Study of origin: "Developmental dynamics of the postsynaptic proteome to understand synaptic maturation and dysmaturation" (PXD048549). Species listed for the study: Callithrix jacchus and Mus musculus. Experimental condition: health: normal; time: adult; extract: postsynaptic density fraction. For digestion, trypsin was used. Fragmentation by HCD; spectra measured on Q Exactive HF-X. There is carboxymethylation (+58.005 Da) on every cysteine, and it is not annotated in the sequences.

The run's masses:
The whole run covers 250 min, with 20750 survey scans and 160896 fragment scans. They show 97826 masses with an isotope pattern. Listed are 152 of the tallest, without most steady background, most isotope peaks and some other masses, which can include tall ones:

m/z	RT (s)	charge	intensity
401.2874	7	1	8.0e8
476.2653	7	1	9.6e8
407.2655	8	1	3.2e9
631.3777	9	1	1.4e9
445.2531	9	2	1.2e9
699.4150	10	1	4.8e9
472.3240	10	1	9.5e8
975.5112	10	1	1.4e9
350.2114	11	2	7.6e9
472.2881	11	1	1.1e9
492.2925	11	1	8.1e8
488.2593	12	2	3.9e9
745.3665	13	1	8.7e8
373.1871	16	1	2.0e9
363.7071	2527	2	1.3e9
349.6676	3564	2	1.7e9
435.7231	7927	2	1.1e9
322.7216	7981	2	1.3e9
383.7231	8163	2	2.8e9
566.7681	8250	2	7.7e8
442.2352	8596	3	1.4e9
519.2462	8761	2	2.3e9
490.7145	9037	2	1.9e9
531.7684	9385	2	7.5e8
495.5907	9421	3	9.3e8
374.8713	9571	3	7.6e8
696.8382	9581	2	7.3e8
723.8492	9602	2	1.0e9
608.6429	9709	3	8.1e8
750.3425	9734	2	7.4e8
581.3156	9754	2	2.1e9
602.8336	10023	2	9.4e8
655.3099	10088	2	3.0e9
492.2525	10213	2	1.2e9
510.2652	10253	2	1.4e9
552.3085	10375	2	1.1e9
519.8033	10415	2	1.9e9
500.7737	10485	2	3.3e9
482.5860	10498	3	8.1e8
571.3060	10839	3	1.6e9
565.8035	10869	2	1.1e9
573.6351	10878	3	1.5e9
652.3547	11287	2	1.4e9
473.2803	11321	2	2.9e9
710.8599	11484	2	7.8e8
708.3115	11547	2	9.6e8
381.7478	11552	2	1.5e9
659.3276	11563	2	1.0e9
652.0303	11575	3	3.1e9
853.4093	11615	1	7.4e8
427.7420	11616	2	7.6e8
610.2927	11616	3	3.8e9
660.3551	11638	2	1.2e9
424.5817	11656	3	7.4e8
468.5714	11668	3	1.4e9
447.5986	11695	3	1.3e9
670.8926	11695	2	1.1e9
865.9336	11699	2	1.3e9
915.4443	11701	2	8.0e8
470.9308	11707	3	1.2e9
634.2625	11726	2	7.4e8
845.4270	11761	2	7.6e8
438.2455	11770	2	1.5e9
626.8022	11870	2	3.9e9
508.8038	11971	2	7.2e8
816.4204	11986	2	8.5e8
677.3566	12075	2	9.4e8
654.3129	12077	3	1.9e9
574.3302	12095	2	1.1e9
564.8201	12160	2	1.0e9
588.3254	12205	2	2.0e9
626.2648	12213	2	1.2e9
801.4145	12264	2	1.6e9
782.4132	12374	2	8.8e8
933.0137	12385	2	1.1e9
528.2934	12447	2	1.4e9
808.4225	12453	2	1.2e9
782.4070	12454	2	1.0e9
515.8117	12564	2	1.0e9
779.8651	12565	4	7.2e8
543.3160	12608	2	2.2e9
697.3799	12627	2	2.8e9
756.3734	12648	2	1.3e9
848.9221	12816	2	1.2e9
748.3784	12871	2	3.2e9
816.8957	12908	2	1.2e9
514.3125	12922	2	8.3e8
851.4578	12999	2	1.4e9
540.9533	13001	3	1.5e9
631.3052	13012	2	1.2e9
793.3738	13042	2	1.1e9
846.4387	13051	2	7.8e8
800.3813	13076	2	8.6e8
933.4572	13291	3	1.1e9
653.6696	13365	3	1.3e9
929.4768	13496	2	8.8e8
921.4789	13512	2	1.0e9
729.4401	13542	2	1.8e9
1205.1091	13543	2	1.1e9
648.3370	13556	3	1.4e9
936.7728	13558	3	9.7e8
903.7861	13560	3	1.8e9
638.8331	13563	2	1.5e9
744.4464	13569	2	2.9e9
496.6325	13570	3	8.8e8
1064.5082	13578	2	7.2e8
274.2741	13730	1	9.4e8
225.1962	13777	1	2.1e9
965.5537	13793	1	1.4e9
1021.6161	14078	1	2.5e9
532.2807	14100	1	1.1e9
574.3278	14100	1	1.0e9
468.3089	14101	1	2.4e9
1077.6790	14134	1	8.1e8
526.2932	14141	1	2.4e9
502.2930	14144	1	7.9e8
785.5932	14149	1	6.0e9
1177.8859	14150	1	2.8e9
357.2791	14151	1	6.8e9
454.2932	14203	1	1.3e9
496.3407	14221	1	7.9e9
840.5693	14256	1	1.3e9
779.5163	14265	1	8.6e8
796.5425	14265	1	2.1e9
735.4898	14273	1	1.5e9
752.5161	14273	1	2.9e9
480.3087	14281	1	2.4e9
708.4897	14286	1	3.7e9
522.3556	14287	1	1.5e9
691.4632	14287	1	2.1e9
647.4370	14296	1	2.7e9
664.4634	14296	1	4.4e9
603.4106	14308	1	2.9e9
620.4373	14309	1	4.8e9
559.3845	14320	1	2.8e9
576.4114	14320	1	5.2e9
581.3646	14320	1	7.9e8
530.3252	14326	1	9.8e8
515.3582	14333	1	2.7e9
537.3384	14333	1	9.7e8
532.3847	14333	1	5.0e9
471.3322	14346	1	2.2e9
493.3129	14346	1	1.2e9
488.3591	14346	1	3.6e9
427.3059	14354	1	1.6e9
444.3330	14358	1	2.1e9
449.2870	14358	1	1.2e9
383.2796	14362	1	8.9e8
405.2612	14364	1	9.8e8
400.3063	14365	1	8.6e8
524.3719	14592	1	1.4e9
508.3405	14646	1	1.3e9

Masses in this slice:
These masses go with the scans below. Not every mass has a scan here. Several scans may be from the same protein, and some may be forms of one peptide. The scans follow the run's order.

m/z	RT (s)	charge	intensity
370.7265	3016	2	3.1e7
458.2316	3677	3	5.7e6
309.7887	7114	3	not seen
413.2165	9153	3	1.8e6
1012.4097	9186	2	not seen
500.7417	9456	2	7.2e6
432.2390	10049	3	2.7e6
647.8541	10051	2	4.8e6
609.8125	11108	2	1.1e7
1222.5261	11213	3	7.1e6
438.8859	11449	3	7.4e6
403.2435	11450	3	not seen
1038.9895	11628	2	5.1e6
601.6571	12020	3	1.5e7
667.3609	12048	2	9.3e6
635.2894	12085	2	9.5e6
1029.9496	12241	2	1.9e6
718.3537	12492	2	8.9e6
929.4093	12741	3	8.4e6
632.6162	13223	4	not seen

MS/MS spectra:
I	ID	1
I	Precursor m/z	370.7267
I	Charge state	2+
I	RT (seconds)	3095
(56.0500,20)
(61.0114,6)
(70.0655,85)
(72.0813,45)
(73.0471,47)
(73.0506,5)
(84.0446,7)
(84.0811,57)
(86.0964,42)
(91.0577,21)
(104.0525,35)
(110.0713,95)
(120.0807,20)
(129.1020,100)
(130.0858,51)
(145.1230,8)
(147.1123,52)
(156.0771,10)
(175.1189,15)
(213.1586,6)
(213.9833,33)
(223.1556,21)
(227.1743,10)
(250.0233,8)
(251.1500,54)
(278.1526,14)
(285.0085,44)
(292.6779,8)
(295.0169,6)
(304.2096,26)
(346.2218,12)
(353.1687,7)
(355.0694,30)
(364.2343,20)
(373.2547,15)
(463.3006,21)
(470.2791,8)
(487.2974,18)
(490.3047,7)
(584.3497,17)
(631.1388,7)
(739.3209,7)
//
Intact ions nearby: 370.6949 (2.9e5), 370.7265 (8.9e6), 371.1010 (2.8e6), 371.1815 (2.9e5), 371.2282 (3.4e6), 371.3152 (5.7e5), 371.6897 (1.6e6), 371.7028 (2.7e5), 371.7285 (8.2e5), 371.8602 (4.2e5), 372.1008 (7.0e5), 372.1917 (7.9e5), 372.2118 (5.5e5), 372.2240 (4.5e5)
Fragment annotation: none
Best match: no reliable match

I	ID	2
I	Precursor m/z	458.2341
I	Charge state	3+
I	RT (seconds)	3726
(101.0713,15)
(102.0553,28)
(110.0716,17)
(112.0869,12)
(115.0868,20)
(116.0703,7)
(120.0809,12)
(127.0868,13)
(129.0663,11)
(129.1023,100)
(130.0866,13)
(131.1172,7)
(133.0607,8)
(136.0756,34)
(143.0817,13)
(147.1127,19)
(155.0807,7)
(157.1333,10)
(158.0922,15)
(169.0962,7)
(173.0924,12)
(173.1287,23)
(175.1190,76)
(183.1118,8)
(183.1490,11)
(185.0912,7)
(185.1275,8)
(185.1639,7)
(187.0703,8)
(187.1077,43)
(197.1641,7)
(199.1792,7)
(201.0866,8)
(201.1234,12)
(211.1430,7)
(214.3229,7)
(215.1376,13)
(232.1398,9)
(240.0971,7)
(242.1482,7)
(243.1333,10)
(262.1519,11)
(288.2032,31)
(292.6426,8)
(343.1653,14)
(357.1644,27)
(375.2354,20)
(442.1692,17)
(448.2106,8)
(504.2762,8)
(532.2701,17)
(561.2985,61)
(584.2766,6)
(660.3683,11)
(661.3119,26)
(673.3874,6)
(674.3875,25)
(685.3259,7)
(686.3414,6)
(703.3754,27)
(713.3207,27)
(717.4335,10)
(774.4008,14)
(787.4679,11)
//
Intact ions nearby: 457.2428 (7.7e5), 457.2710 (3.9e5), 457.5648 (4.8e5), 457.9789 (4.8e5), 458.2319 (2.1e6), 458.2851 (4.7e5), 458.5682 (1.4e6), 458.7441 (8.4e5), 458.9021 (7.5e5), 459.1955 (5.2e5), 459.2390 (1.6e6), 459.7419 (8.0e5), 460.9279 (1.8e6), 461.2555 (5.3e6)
Fragment annotation: none
Best match: no peptide assigned

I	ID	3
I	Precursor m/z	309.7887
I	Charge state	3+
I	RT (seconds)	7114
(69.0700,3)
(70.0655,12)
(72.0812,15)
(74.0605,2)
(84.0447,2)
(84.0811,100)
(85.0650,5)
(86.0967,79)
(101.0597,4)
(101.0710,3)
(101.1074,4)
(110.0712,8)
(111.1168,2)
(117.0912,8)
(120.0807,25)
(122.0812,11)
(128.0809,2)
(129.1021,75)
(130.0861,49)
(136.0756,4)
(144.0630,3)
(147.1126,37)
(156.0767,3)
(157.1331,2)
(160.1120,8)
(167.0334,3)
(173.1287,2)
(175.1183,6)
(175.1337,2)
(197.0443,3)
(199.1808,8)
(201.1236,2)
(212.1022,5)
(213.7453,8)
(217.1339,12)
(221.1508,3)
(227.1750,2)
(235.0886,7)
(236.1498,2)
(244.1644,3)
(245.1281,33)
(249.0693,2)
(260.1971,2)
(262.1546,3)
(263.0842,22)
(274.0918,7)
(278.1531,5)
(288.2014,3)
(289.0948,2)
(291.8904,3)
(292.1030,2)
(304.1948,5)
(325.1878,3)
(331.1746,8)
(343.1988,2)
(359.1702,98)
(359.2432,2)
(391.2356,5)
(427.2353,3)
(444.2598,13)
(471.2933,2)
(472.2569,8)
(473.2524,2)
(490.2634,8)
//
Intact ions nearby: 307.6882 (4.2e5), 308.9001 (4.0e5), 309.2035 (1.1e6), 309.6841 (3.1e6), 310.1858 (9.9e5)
Fragment annotation: none
Best match: unidentified

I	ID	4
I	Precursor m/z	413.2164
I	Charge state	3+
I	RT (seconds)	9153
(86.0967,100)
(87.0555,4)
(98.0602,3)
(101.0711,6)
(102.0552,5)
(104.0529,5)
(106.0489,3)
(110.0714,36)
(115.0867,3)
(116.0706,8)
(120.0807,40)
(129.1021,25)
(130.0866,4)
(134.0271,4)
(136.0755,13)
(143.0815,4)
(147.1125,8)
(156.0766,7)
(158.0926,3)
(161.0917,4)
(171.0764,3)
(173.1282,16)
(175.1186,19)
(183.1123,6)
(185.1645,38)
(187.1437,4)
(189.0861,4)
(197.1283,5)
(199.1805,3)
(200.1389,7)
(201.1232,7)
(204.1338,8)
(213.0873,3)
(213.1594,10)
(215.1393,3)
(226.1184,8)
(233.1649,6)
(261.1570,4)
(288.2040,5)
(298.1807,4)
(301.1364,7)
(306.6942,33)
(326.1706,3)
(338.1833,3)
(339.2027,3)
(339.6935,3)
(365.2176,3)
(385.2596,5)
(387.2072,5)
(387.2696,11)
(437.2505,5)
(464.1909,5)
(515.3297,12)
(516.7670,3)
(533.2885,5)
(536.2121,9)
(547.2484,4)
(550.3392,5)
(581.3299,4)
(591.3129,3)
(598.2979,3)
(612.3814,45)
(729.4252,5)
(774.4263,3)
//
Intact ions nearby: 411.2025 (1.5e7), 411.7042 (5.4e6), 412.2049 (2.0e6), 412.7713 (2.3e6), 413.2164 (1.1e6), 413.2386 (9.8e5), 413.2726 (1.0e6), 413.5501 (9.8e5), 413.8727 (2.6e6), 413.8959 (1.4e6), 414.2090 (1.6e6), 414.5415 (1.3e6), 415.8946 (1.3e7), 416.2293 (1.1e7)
Fragment annotation:
86.0967  imm L/I
101.0711  imm Q
110.0714  imm H
120.0807  imm F
136.0755  imm Y
158.0926  y(1)-NH3
161.0917  a(2)
171.0764  b(2)-H2O
175.1186  y(1)
189.0861  b(2)
338.1833  y(2)
437.2505  y(3)
516.7670  y(8)-NH3++
550.3392  y(4)
774.4263  y(6)
Best match: STQFSHLVYR (confidence 99%)

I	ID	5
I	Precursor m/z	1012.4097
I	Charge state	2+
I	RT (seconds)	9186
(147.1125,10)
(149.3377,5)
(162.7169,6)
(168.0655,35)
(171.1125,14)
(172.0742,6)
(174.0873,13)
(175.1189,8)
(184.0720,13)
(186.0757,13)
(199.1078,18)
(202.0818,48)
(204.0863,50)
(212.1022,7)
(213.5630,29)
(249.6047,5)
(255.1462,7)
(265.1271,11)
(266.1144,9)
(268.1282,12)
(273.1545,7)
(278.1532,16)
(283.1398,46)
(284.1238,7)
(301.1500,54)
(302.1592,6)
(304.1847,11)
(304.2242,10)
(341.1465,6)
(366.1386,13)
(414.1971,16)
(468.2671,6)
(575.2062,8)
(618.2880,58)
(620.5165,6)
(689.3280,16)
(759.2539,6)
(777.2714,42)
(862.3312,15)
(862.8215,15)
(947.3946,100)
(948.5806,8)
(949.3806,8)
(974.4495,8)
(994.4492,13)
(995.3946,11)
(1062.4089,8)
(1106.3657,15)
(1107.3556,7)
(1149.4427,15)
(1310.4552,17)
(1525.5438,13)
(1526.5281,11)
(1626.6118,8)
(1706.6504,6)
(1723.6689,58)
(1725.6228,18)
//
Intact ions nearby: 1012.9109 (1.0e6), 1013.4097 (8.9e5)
Fragment annotation:
147.1125  y(1)
171.1125  internal PT-CO
174.0873  a(2)
184.0720  b(2)-H2O
199.1078  internal PT
202.0818  b(2)
212.1022  internal PN
273.1545  a(3)
278.1532  y(2)
283.1398  b(3)-H2O
284.1238  b(3)-NH3
301.1500  b(3)
341.1465  internal PNE
414.1971  internal PTSQ
618.2880  y(5)
689.3280  y(6)
862.3312  y(15)++
947.3946  y(8)
1062.4089  y(9)
1149.4427  y(10)
1310.4552  y(11)
1525.5438  y(13)
1626.6118  y(14)
1706.6504  y(15)-NH3
1723.6689  y(15)
Best match: NSVPTSQCSDPCAPNEMK (confidence 99%)

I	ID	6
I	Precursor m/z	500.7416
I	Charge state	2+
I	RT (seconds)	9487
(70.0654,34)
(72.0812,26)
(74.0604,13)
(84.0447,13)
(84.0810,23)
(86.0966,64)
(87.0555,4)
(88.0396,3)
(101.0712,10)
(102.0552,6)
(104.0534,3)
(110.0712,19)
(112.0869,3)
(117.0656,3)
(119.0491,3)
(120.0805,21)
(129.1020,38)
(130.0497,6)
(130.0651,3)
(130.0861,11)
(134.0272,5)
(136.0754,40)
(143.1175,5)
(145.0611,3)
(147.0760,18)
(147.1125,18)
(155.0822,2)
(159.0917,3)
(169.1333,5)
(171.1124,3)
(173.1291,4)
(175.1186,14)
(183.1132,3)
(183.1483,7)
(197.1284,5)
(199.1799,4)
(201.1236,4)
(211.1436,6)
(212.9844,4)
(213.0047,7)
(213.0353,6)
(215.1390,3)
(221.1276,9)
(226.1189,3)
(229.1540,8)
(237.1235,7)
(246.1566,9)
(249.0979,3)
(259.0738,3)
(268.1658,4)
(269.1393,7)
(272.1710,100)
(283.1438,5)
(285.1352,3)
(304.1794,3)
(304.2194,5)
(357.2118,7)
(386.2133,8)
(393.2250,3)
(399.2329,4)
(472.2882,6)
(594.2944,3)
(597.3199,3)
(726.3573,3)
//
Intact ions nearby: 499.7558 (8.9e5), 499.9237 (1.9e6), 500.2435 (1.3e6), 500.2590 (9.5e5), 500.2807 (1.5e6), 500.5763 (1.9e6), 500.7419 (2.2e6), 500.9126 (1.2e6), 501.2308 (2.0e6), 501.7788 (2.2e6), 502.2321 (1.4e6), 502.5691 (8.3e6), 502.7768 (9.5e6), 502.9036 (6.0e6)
Fragment annotation: none
Best match: unidentified

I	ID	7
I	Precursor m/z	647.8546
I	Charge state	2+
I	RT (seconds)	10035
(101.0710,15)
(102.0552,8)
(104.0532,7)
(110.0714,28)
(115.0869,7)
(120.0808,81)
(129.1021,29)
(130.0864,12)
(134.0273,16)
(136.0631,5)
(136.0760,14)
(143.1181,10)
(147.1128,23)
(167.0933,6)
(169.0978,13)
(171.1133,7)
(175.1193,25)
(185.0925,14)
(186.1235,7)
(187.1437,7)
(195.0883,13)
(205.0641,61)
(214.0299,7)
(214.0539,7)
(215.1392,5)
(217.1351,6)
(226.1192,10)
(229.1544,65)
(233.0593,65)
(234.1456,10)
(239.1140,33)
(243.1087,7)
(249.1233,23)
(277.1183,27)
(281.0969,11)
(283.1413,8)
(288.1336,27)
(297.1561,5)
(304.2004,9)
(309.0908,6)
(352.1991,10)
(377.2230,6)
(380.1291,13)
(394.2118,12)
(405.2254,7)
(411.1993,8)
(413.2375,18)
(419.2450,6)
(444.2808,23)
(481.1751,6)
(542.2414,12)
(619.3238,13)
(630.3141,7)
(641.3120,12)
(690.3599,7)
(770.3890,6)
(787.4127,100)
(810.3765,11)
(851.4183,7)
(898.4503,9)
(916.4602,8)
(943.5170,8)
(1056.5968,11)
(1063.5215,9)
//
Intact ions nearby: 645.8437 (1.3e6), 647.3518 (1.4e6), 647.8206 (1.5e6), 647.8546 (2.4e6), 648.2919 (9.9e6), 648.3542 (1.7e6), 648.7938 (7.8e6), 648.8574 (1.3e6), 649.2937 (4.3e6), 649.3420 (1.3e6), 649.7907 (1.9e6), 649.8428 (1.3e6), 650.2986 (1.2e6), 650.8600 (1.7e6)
Fragment annotation:
102.0552  imm E
110.0714  imm H
129.1021  y(1)-H2O
130.0864  y(1)-NH3
147.1128  y(1)
234.1456  y(2)
239.1140  b(2)
352.1991  b(3)
444.2808  y(4)
851.4183  b(8)
943.5170  y(9)
1056.5968  y(10)
Best match: THLDEALAPLSK (confidence 90%)

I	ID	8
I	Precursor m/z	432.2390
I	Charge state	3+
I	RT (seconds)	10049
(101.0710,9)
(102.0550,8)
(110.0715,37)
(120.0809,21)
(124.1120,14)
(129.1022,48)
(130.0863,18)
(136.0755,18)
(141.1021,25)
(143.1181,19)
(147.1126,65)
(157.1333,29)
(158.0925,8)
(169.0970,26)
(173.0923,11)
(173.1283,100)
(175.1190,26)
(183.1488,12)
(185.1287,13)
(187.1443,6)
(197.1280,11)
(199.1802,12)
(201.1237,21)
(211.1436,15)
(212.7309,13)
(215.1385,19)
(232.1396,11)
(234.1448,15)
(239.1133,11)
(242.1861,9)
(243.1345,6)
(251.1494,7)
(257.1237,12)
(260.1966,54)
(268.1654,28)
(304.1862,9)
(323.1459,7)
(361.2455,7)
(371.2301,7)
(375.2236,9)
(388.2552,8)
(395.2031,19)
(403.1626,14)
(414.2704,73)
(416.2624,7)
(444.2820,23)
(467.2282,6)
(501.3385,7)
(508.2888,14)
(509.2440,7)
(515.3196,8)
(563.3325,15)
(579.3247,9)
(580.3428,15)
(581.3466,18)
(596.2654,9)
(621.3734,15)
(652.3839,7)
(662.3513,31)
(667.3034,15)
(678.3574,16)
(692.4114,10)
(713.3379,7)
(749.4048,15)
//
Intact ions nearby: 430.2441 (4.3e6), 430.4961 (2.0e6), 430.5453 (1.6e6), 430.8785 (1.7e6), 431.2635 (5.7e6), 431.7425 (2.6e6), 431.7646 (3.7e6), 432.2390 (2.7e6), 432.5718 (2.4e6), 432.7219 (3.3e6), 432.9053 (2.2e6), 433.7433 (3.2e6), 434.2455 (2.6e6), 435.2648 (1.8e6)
The same neutral mass as scan 7, in a different charge state and at about the same time. The peaks in common include that scan's b(2), y(1), y(2) and y(4).
Fragment annotation:
102.0550  imm E
110.0715  imm H
129.1022  y(1)-H2O
130.0863  y(1)-NH3
147.1126  y(1)
234.1448  y(2)
239.1133  b(2)
444.2820  y(4)
467.2282  b(4)
515.3196  y(5)
596.2654  b(5)
667.3034  b(6)
Best match: THLDEALAPLSK (confidence 99%)

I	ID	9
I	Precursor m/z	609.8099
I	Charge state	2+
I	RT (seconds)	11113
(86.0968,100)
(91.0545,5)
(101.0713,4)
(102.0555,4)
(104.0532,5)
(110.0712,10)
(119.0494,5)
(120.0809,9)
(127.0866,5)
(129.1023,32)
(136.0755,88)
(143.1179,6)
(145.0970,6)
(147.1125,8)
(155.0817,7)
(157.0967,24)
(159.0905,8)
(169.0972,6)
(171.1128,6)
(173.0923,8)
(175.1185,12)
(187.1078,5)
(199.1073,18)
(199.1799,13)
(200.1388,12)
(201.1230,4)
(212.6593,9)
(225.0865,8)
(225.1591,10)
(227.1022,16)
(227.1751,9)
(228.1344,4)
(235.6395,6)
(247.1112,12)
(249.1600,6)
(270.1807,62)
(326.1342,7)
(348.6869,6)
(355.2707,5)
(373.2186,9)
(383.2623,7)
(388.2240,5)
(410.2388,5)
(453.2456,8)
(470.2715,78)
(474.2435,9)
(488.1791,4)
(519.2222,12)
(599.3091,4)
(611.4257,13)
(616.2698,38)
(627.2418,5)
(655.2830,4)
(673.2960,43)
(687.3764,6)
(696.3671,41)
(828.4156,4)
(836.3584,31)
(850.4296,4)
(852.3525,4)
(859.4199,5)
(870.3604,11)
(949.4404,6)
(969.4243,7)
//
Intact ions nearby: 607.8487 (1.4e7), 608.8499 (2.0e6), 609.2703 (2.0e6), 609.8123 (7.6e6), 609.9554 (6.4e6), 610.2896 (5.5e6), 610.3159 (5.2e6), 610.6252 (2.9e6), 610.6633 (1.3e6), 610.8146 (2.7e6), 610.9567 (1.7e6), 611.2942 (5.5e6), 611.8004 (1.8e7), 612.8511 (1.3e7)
Fragment annotation:
86.0968  imm L/I
127.0866  internal GP-CO
129.1023  a(2)
136.0755  imm Y
147.1125  y(1)
155.0817  internal GP
157.0967  b(2)
187.1078  y(2)-NH3
199.1799  internal LL-CO
227.1751  internal LL
270.1807  b(3)
355.2707  a(4)
383.2623  b(4)
519.2222  y(5)
616.2698  y(6)
673.2960  y(7)
836.3584  y(8)
949.4404  y(9)
Best match: GVLLYGPPGCGK (confidence 90%)

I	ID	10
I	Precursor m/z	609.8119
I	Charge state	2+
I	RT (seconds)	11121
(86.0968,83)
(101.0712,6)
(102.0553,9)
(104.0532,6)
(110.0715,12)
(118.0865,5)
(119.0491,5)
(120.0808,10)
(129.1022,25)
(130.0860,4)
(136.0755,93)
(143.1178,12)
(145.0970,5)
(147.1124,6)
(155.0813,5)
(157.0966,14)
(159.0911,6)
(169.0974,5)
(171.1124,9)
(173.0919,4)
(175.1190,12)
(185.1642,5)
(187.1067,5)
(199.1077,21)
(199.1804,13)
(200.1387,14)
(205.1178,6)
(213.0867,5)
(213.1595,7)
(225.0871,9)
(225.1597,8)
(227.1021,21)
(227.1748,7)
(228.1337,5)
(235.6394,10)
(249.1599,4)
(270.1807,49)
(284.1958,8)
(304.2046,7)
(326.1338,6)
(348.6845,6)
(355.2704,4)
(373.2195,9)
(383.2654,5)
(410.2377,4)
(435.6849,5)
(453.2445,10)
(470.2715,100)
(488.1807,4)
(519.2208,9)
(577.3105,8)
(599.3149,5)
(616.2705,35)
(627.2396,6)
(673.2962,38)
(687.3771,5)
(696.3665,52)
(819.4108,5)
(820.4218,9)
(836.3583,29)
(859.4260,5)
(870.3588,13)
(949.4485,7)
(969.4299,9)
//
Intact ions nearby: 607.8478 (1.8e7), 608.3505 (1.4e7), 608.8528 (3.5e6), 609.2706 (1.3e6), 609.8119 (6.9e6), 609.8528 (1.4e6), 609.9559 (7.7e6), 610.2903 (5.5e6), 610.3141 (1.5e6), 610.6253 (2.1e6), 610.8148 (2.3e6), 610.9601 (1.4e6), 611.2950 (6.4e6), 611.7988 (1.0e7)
Same precursor as scan 9 and at about the same time. Shared peaks include scan 9's b(3), b(4), y(1), y(5), y(6), y(7), y(8) and y(9).
Fragment annotation:
86.0968  imm L/I
129.1022  a(2)
130.0860  y(1)-NH3
136.0755  imm Y
147.1124  y(1)
155.0813  internal GP
157.0966  b(2)
185.1642  internal VL-CO
187.1067  y(2)-NH3
199.1804  internal LL-CO
213.1595  internal VL
227.1748  internal LL
270.1807  b(3)
355.2704  a(4)
383.2654  b(4)
519.2208  y(5)
616.2705  y(6)
673.2962  y(7)
836.3583  y(8)
949.4485  y(9)
Best match: GVLLYGPPGCGK (confidence 99%)

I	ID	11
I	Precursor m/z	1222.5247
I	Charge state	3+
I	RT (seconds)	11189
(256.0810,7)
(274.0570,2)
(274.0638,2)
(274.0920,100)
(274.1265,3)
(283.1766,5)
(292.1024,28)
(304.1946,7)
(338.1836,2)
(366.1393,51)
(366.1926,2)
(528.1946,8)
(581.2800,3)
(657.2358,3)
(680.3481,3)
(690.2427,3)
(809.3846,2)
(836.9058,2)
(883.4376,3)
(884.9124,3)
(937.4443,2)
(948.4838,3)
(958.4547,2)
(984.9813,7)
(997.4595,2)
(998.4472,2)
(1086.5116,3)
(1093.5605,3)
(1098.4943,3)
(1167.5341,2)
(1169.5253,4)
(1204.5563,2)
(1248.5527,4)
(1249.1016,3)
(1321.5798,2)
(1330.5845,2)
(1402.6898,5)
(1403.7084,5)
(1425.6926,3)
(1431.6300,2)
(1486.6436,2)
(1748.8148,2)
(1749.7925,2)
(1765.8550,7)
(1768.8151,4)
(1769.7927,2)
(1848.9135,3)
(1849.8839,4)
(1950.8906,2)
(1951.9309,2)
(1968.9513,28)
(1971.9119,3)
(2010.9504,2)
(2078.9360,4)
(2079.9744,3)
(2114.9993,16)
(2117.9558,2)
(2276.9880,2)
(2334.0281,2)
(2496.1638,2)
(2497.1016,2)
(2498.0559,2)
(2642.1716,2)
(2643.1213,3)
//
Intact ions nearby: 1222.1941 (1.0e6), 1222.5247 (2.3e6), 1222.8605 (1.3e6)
Fragment annotation: none
Best match: unidentified

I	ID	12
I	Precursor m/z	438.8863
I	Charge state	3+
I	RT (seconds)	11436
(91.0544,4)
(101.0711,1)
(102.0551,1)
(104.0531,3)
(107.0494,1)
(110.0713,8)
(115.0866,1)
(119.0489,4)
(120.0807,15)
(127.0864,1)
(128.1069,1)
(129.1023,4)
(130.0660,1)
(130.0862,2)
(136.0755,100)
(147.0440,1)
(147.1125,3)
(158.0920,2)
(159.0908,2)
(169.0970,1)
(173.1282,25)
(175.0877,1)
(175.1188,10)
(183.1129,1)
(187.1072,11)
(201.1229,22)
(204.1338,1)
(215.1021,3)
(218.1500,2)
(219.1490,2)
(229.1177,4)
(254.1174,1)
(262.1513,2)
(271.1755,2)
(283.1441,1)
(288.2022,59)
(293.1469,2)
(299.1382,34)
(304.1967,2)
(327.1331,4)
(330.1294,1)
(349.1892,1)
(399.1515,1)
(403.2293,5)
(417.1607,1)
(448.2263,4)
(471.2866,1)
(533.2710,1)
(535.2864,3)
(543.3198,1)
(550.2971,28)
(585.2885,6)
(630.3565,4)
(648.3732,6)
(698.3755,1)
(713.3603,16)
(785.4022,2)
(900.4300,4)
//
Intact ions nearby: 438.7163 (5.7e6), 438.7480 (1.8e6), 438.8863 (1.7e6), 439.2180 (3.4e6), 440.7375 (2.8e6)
Fragment annotation:
110.0713  imm H
158.0920  y(1)-NH3
159.0908  imm W
173.1282  a(2)
175.1188  y(1)
183.1129  b(2)-H2O
201.1229  b(2)
262.1513  y(2)
293.1469  y(4)++
330.1294  internal DVD
417.1607  internal DVDS
448.2263  y(3)
585.2885  y(4)
698.3755  y(5)
785.4022  y(6)
900.4300  y(7)
Best match: SLDVDSIHWSR (confidence 99%)

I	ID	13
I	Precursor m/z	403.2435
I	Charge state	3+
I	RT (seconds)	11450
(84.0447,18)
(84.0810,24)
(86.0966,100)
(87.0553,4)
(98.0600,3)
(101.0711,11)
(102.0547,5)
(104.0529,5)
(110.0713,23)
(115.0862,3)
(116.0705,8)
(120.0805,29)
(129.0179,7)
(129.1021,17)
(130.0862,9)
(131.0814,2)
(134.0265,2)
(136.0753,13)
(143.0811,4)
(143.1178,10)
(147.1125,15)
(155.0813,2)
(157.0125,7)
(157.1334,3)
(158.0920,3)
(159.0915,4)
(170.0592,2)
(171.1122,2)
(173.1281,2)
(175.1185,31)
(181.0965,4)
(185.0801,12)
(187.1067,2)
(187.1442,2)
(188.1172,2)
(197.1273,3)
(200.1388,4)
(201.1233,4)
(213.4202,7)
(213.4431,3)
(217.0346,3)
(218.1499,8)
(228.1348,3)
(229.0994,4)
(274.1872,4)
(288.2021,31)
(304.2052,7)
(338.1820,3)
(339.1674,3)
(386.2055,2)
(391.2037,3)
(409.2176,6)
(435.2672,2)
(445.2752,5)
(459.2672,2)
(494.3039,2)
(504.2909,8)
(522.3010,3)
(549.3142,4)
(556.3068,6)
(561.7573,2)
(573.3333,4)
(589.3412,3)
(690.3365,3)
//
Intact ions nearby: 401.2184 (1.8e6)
Fragment annotation:
84.0447  imm Q-NH3
84.0810  imm K-NH3
86.0966  imm L/I
87.0553  imm N
101.0711  imm Q
110.0713  imm H
129.1021  y(1)-H2O
130.0862  y(1)-NH3
143.1178  a(2)
147.1125  y(1)
171.1122  b(2)
200.1388  y(2)-H2O
201.1233  y(2)-NH3
218.1499  y(2)
391.2037  b(4)-H2O
409.2176  b(4)
445.2752  y(4)
494.3039  a(5)
504.2909  b(5)-H2O
522.3010  b(5)
556.3068  y(5)-NH3
573.3333  y(5)
Best match: GIHTLLQNLAK (confidence 99%)

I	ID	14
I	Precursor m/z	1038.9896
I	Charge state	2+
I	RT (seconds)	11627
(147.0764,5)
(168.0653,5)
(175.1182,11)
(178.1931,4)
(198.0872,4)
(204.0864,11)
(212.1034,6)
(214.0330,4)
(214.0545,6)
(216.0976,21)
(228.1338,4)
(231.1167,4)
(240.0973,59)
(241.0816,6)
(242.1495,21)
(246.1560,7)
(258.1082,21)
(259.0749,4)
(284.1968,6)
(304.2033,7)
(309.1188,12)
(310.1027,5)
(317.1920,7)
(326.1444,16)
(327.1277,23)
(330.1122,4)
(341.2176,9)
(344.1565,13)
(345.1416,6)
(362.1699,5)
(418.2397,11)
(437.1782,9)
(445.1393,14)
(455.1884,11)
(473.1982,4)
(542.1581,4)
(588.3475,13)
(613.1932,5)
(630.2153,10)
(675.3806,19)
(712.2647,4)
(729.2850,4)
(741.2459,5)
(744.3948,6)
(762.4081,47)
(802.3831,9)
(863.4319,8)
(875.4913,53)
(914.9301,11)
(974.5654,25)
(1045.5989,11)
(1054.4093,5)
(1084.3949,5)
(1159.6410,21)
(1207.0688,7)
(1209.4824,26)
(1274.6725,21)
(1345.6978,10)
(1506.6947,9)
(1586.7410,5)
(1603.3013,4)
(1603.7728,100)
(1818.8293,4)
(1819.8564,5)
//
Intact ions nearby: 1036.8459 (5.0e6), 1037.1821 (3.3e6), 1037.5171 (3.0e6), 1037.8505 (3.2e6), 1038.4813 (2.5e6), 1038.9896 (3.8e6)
Fragment annotation:
175.1182  y(1)
198.0872  internal QS-H2O
216.0976  internal QS
240.0973  b(2)-H2O
241.0816  b(2)-NH3
246.1560  y(2)
258.1082  b(2)
259.0749  internal PC
284.1968  internal AVL
317.1920  y(3)
326.1444  internal QSQ-H2O
327.1277  b(3)-H2O
330.1122  internal PCA
344.1565  internal QSQ
345.1416  b(3)
418.2397  y(4)
445.1393  internal PCAD
455.1884  b(4)-H2O
473.1982  b(4)
588.3475  y(6)
630.2153  internal PCADNA
675.3806  y(7)
744.3948  y(8)-H2O
762.4081  y(8)
802.3831  y(16)++
875.4913  y(9)
974.5654  y(10)
1045.5989  y(11)
1084.3949  b(10)-H2O
1159.6410  y(12)
1274.6725  y(13)
1345.6978  y(14)
1586.7410  y(16)-NH3
1603.7728  y(16)
Best match: EQSQPCADNAVLSSGLTAAR as its M+1 isotope (confidence 99%)

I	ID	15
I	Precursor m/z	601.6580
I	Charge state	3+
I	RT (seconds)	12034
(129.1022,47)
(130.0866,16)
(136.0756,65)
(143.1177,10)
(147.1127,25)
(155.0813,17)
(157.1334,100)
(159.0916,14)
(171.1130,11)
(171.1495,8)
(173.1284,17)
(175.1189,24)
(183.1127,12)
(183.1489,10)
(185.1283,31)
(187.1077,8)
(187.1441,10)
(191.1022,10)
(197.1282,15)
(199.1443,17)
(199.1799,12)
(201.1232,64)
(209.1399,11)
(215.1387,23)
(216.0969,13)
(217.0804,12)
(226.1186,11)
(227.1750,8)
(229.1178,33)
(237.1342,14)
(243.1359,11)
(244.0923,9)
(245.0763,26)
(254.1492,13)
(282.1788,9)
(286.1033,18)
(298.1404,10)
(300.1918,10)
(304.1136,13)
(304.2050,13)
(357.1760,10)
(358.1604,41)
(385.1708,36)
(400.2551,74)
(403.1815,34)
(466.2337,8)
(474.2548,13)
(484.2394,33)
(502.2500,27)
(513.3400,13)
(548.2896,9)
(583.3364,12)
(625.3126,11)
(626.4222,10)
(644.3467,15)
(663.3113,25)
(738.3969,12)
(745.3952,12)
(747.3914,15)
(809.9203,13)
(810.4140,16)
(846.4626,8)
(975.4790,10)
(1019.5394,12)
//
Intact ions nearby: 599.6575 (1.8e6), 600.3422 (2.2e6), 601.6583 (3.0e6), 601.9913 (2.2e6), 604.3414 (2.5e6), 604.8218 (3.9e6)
Fragment annotation:
129.1022  y(1)-H2O
130.0866  y(1)-NH3
136.0756  imm Y
147.1127  y(1)
157.1334  a(2)
185.1283  b(2)
254.1492  internal PGV
357.1760  internal EIN
358.1604  internal IDE
400.2551  y(4)
513.3400  y(5)
626.4222  y(6)
809.9203  y(14)++
1019.5394  y(9)
Best match: AIDEINKDDYLLPGVK (confidence 90%)

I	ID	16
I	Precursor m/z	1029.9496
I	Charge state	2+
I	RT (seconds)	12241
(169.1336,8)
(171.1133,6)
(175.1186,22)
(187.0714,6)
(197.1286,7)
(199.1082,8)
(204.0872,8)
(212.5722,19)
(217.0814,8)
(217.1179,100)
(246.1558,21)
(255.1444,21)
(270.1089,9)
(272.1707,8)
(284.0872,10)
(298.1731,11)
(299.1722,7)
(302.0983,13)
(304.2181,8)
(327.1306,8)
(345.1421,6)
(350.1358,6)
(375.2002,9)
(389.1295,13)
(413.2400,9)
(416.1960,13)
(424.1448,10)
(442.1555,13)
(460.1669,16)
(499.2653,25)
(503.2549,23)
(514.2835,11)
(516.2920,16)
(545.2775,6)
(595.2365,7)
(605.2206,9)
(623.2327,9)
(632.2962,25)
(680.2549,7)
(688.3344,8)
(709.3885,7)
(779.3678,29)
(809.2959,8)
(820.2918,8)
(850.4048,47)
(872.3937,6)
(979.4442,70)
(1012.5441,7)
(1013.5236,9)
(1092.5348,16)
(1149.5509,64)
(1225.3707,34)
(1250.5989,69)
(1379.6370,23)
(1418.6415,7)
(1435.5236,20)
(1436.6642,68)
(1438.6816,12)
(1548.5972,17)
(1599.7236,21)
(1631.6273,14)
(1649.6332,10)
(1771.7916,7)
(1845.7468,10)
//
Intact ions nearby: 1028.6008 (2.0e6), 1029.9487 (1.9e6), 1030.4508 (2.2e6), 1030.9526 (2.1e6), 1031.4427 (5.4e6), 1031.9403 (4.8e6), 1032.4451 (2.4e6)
Fragment annotation:
171.1133  internal GI
175.1186  y(1)
187.0714  internal EG
217.0814  internal SE
246.1558  y(2)
270.1089  b(3)-H2O
284.0872  internal EGD-H2O
302.0983  internal EGD
327.1306  b(4)-H2O
345.1421  b(4)
350.1358  internal YGE
375.2002  y(3)
389.1295  internal SEGD
442.1555  b(5)-H2O
460.1669  b(5)
503.2549  y(4)
595.2365  a(6)
605.2206  b(6)-H2O
623.2327  b(6)
632.2962  y(5)
680.2549  b(7)
779.3678  y(6)
809.2959  b(8)
850.4048  y(7)
979.4442  y(8)
1092.5348  y(9)
1149.5509  y(10)
1250.5989  y(11)
1379.6370  y(12)
1418.6415  y(13)-H2O
1436.6642  y(13)
1599.7236  y(14)
1771.7916  y(16)
Best match: ASEGDYGETGIEAFEQEAR (confidence 99%)

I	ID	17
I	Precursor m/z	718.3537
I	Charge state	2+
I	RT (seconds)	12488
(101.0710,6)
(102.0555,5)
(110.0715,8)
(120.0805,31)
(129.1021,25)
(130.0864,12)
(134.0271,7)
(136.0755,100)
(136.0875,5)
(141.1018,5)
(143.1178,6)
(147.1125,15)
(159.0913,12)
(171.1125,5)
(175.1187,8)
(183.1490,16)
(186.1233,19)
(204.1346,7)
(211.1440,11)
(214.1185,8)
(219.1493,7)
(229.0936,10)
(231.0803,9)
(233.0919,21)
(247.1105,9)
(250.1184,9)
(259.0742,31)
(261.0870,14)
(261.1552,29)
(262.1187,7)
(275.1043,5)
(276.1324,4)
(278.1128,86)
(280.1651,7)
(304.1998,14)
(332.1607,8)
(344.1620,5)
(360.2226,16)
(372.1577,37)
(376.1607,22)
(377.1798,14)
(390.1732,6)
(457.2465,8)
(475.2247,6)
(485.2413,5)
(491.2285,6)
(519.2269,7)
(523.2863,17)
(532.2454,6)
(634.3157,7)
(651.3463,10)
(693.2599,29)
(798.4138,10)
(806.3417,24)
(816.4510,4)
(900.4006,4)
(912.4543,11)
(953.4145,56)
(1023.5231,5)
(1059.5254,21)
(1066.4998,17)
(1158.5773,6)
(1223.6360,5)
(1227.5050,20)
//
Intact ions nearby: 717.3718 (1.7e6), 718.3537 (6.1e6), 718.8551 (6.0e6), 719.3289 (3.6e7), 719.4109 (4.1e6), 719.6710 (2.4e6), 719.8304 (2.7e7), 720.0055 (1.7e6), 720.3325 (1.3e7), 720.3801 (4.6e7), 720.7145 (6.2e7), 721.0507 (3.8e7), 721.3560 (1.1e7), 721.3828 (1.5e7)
Fragment annotation:
101.0710  imm Q
120.0805  imm F
129.1021  y(1)-H2O
130.0864  y(1)-NH3
136.0755  imm Y
147.1125  y(1)
186.1233  y(2)-H2O
204.1346  y(2)
214.1185  internal NV
250.1184  a(2)
261.0870  b(2)-NH3
261.1552  y(3)
262.1187  internal FN
276.1324  internal FQ
278.1128  b(2)
360.2226  y(4)
377.1798  b(3)
390.1732  internal NFQ
523.2863  y(5)
634.3157  y(6)-NH3
651.3463  y(6)
798.4138  y(7)
912.4543  y(8)
1059.5254  y(9)
Best match: YNVFNFQYVGGK (confidence 99%)

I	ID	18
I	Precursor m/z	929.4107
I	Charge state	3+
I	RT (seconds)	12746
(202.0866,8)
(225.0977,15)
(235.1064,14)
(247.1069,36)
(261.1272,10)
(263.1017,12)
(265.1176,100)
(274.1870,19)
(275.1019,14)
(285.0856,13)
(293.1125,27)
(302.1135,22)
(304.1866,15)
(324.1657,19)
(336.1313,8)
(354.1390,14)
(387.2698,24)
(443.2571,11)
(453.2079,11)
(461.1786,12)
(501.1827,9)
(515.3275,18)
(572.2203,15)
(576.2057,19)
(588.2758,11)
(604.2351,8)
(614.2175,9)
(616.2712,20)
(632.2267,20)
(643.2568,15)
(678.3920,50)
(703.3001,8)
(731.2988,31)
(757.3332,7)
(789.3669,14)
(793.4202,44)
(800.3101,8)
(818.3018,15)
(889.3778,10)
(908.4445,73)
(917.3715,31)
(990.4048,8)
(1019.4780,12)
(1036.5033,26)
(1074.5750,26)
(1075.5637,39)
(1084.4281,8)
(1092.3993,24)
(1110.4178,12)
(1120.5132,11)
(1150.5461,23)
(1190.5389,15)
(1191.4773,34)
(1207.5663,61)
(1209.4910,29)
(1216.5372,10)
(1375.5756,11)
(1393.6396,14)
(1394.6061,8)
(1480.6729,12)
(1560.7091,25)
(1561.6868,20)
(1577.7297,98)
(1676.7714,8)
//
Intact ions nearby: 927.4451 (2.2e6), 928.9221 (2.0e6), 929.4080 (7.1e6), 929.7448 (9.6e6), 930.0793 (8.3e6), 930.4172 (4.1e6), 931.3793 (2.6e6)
Fragment annotation:
225.0977  internal SH
265.1176  a(2)
274.1870  y(2)
275.1019  b(2)-H2O
293.1125  b(2)
302.1135  internal WD
324.1657  internal SHV
336.1313  internal ESH-H2O
354.1390  internal ESH
387.2698  y(3)
453.2079  internal ESHV
461.1786  b(3)-H2O
515.3275  y(4)
576.2057  b(4)-H2O
678.3920  y(5)
789.3669  y(13)++
793.4202  y(6)
908.4445  y(7)
1019.4780  y(8)-NH3
1036.5033  y(8)
1092.3993  b(8)-H2O
1110.4178  b(8)
1150.5461  y(9)
1190.5389  y(10)-NH3
1191.4773  b(9)-H2O
1207.5663  y(10)
1209.4910  b(9)
1393.6396  y(11)
1480.6729  y(12)
1560.7091  y(13)-NH3
1577.7297  y(13)
Best match: EYWDYESHVPSWGNQDDYQLVR (confidence 99%)

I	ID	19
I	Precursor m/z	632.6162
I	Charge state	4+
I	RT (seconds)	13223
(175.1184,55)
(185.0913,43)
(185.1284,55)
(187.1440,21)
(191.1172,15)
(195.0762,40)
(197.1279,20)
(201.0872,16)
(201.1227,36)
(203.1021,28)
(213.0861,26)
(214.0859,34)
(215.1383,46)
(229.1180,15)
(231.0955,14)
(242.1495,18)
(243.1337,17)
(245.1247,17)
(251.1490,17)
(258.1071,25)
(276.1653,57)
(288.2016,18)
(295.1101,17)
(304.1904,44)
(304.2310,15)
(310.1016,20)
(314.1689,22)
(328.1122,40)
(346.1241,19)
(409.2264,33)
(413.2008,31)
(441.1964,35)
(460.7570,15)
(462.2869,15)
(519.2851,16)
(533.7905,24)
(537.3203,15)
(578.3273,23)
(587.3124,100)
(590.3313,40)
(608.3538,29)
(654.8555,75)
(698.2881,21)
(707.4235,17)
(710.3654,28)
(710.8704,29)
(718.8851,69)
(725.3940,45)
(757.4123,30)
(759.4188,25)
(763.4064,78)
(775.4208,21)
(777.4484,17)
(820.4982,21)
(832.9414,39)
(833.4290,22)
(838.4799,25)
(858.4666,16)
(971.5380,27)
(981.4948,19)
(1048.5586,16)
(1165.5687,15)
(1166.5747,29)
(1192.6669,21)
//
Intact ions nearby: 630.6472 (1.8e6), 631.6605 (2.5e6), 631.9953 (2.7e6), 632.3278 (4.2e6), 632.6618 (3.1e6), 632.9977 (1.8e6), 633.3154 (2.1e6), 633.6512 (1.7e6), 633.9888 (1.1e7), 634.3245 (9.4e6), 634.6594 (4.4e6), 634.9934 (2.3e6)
Fragment annotation:
175.1184  y(1)
251.1490  b(2)
409.2264  y(3)
537.3203  y(4)
578.3273  b(5)
608.3538  y(5)
707.4235  y(6)
725.3940  b(6)
820.4982  y(7)
838.4799  b(7)
1192.6669  y(11)
Best match: HLVIDFLPSVTLGDTVLVAKPHR (confidence 90%)

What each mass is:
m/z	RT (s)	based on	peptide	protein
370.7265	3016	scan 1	unknown	-
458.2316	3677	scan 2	unknown	-
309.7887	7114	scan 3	unknown	-
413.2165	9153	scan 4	STQFSHLVYR	SPATA2
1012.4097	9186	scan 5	NSVPTSQCSDPCAPNEMK	GRM3
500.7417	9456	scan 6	unknown	-
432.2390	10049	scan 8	THLDEALAPLSK	VGF
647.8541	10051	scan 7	THLDEALAPLSK	VGF
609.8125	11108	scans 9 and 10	GVLLYGPPGCGK	Atad1
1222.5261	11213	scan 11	unknown	-
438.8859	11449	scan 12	SLDVDSIHWSR	GRM3
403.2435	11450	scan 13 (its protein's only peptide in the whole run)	GIHTLLQNLAK	NTRK2 (rests on one peptide)
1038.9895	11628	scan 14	EQSQPCADNAVLSSGLTAAR as its M+1 isotope	CSNK2A2
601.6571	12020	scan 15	AIDEINKDDYLLPGVK	GRM3
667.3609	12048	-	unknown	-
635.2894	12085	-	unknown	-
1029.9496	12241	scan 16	ASEGDYGETGIEAFEQEAR	GRM3
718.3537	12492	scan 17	YNVFNFQYVGGK	GRM3
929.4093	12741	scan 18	EYWDYESHVPSWGNQDDYQLVR	CSNK2A2
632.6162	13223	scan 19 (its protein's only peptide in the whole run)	HLVIDFLPSVTLGDTVLVAKPHR	MIEF1 (rests on one peptide)

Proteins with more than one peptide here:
- Scans 5, 12, 15, 16 and 17: 5 peptides of Metabotropic glutamate receptor 3 (GRM3, U3CTZ8). These scans cover residues 75-90, 217-235, 466-477 and 491-519 of its 879 residues.
- Scans 14 and 18: 2 peptides of Casein kinase II subunit alpha (CSNK2A2, F6R0E2). These scans cover residues 23-44 and 331-350 of its 350 residues.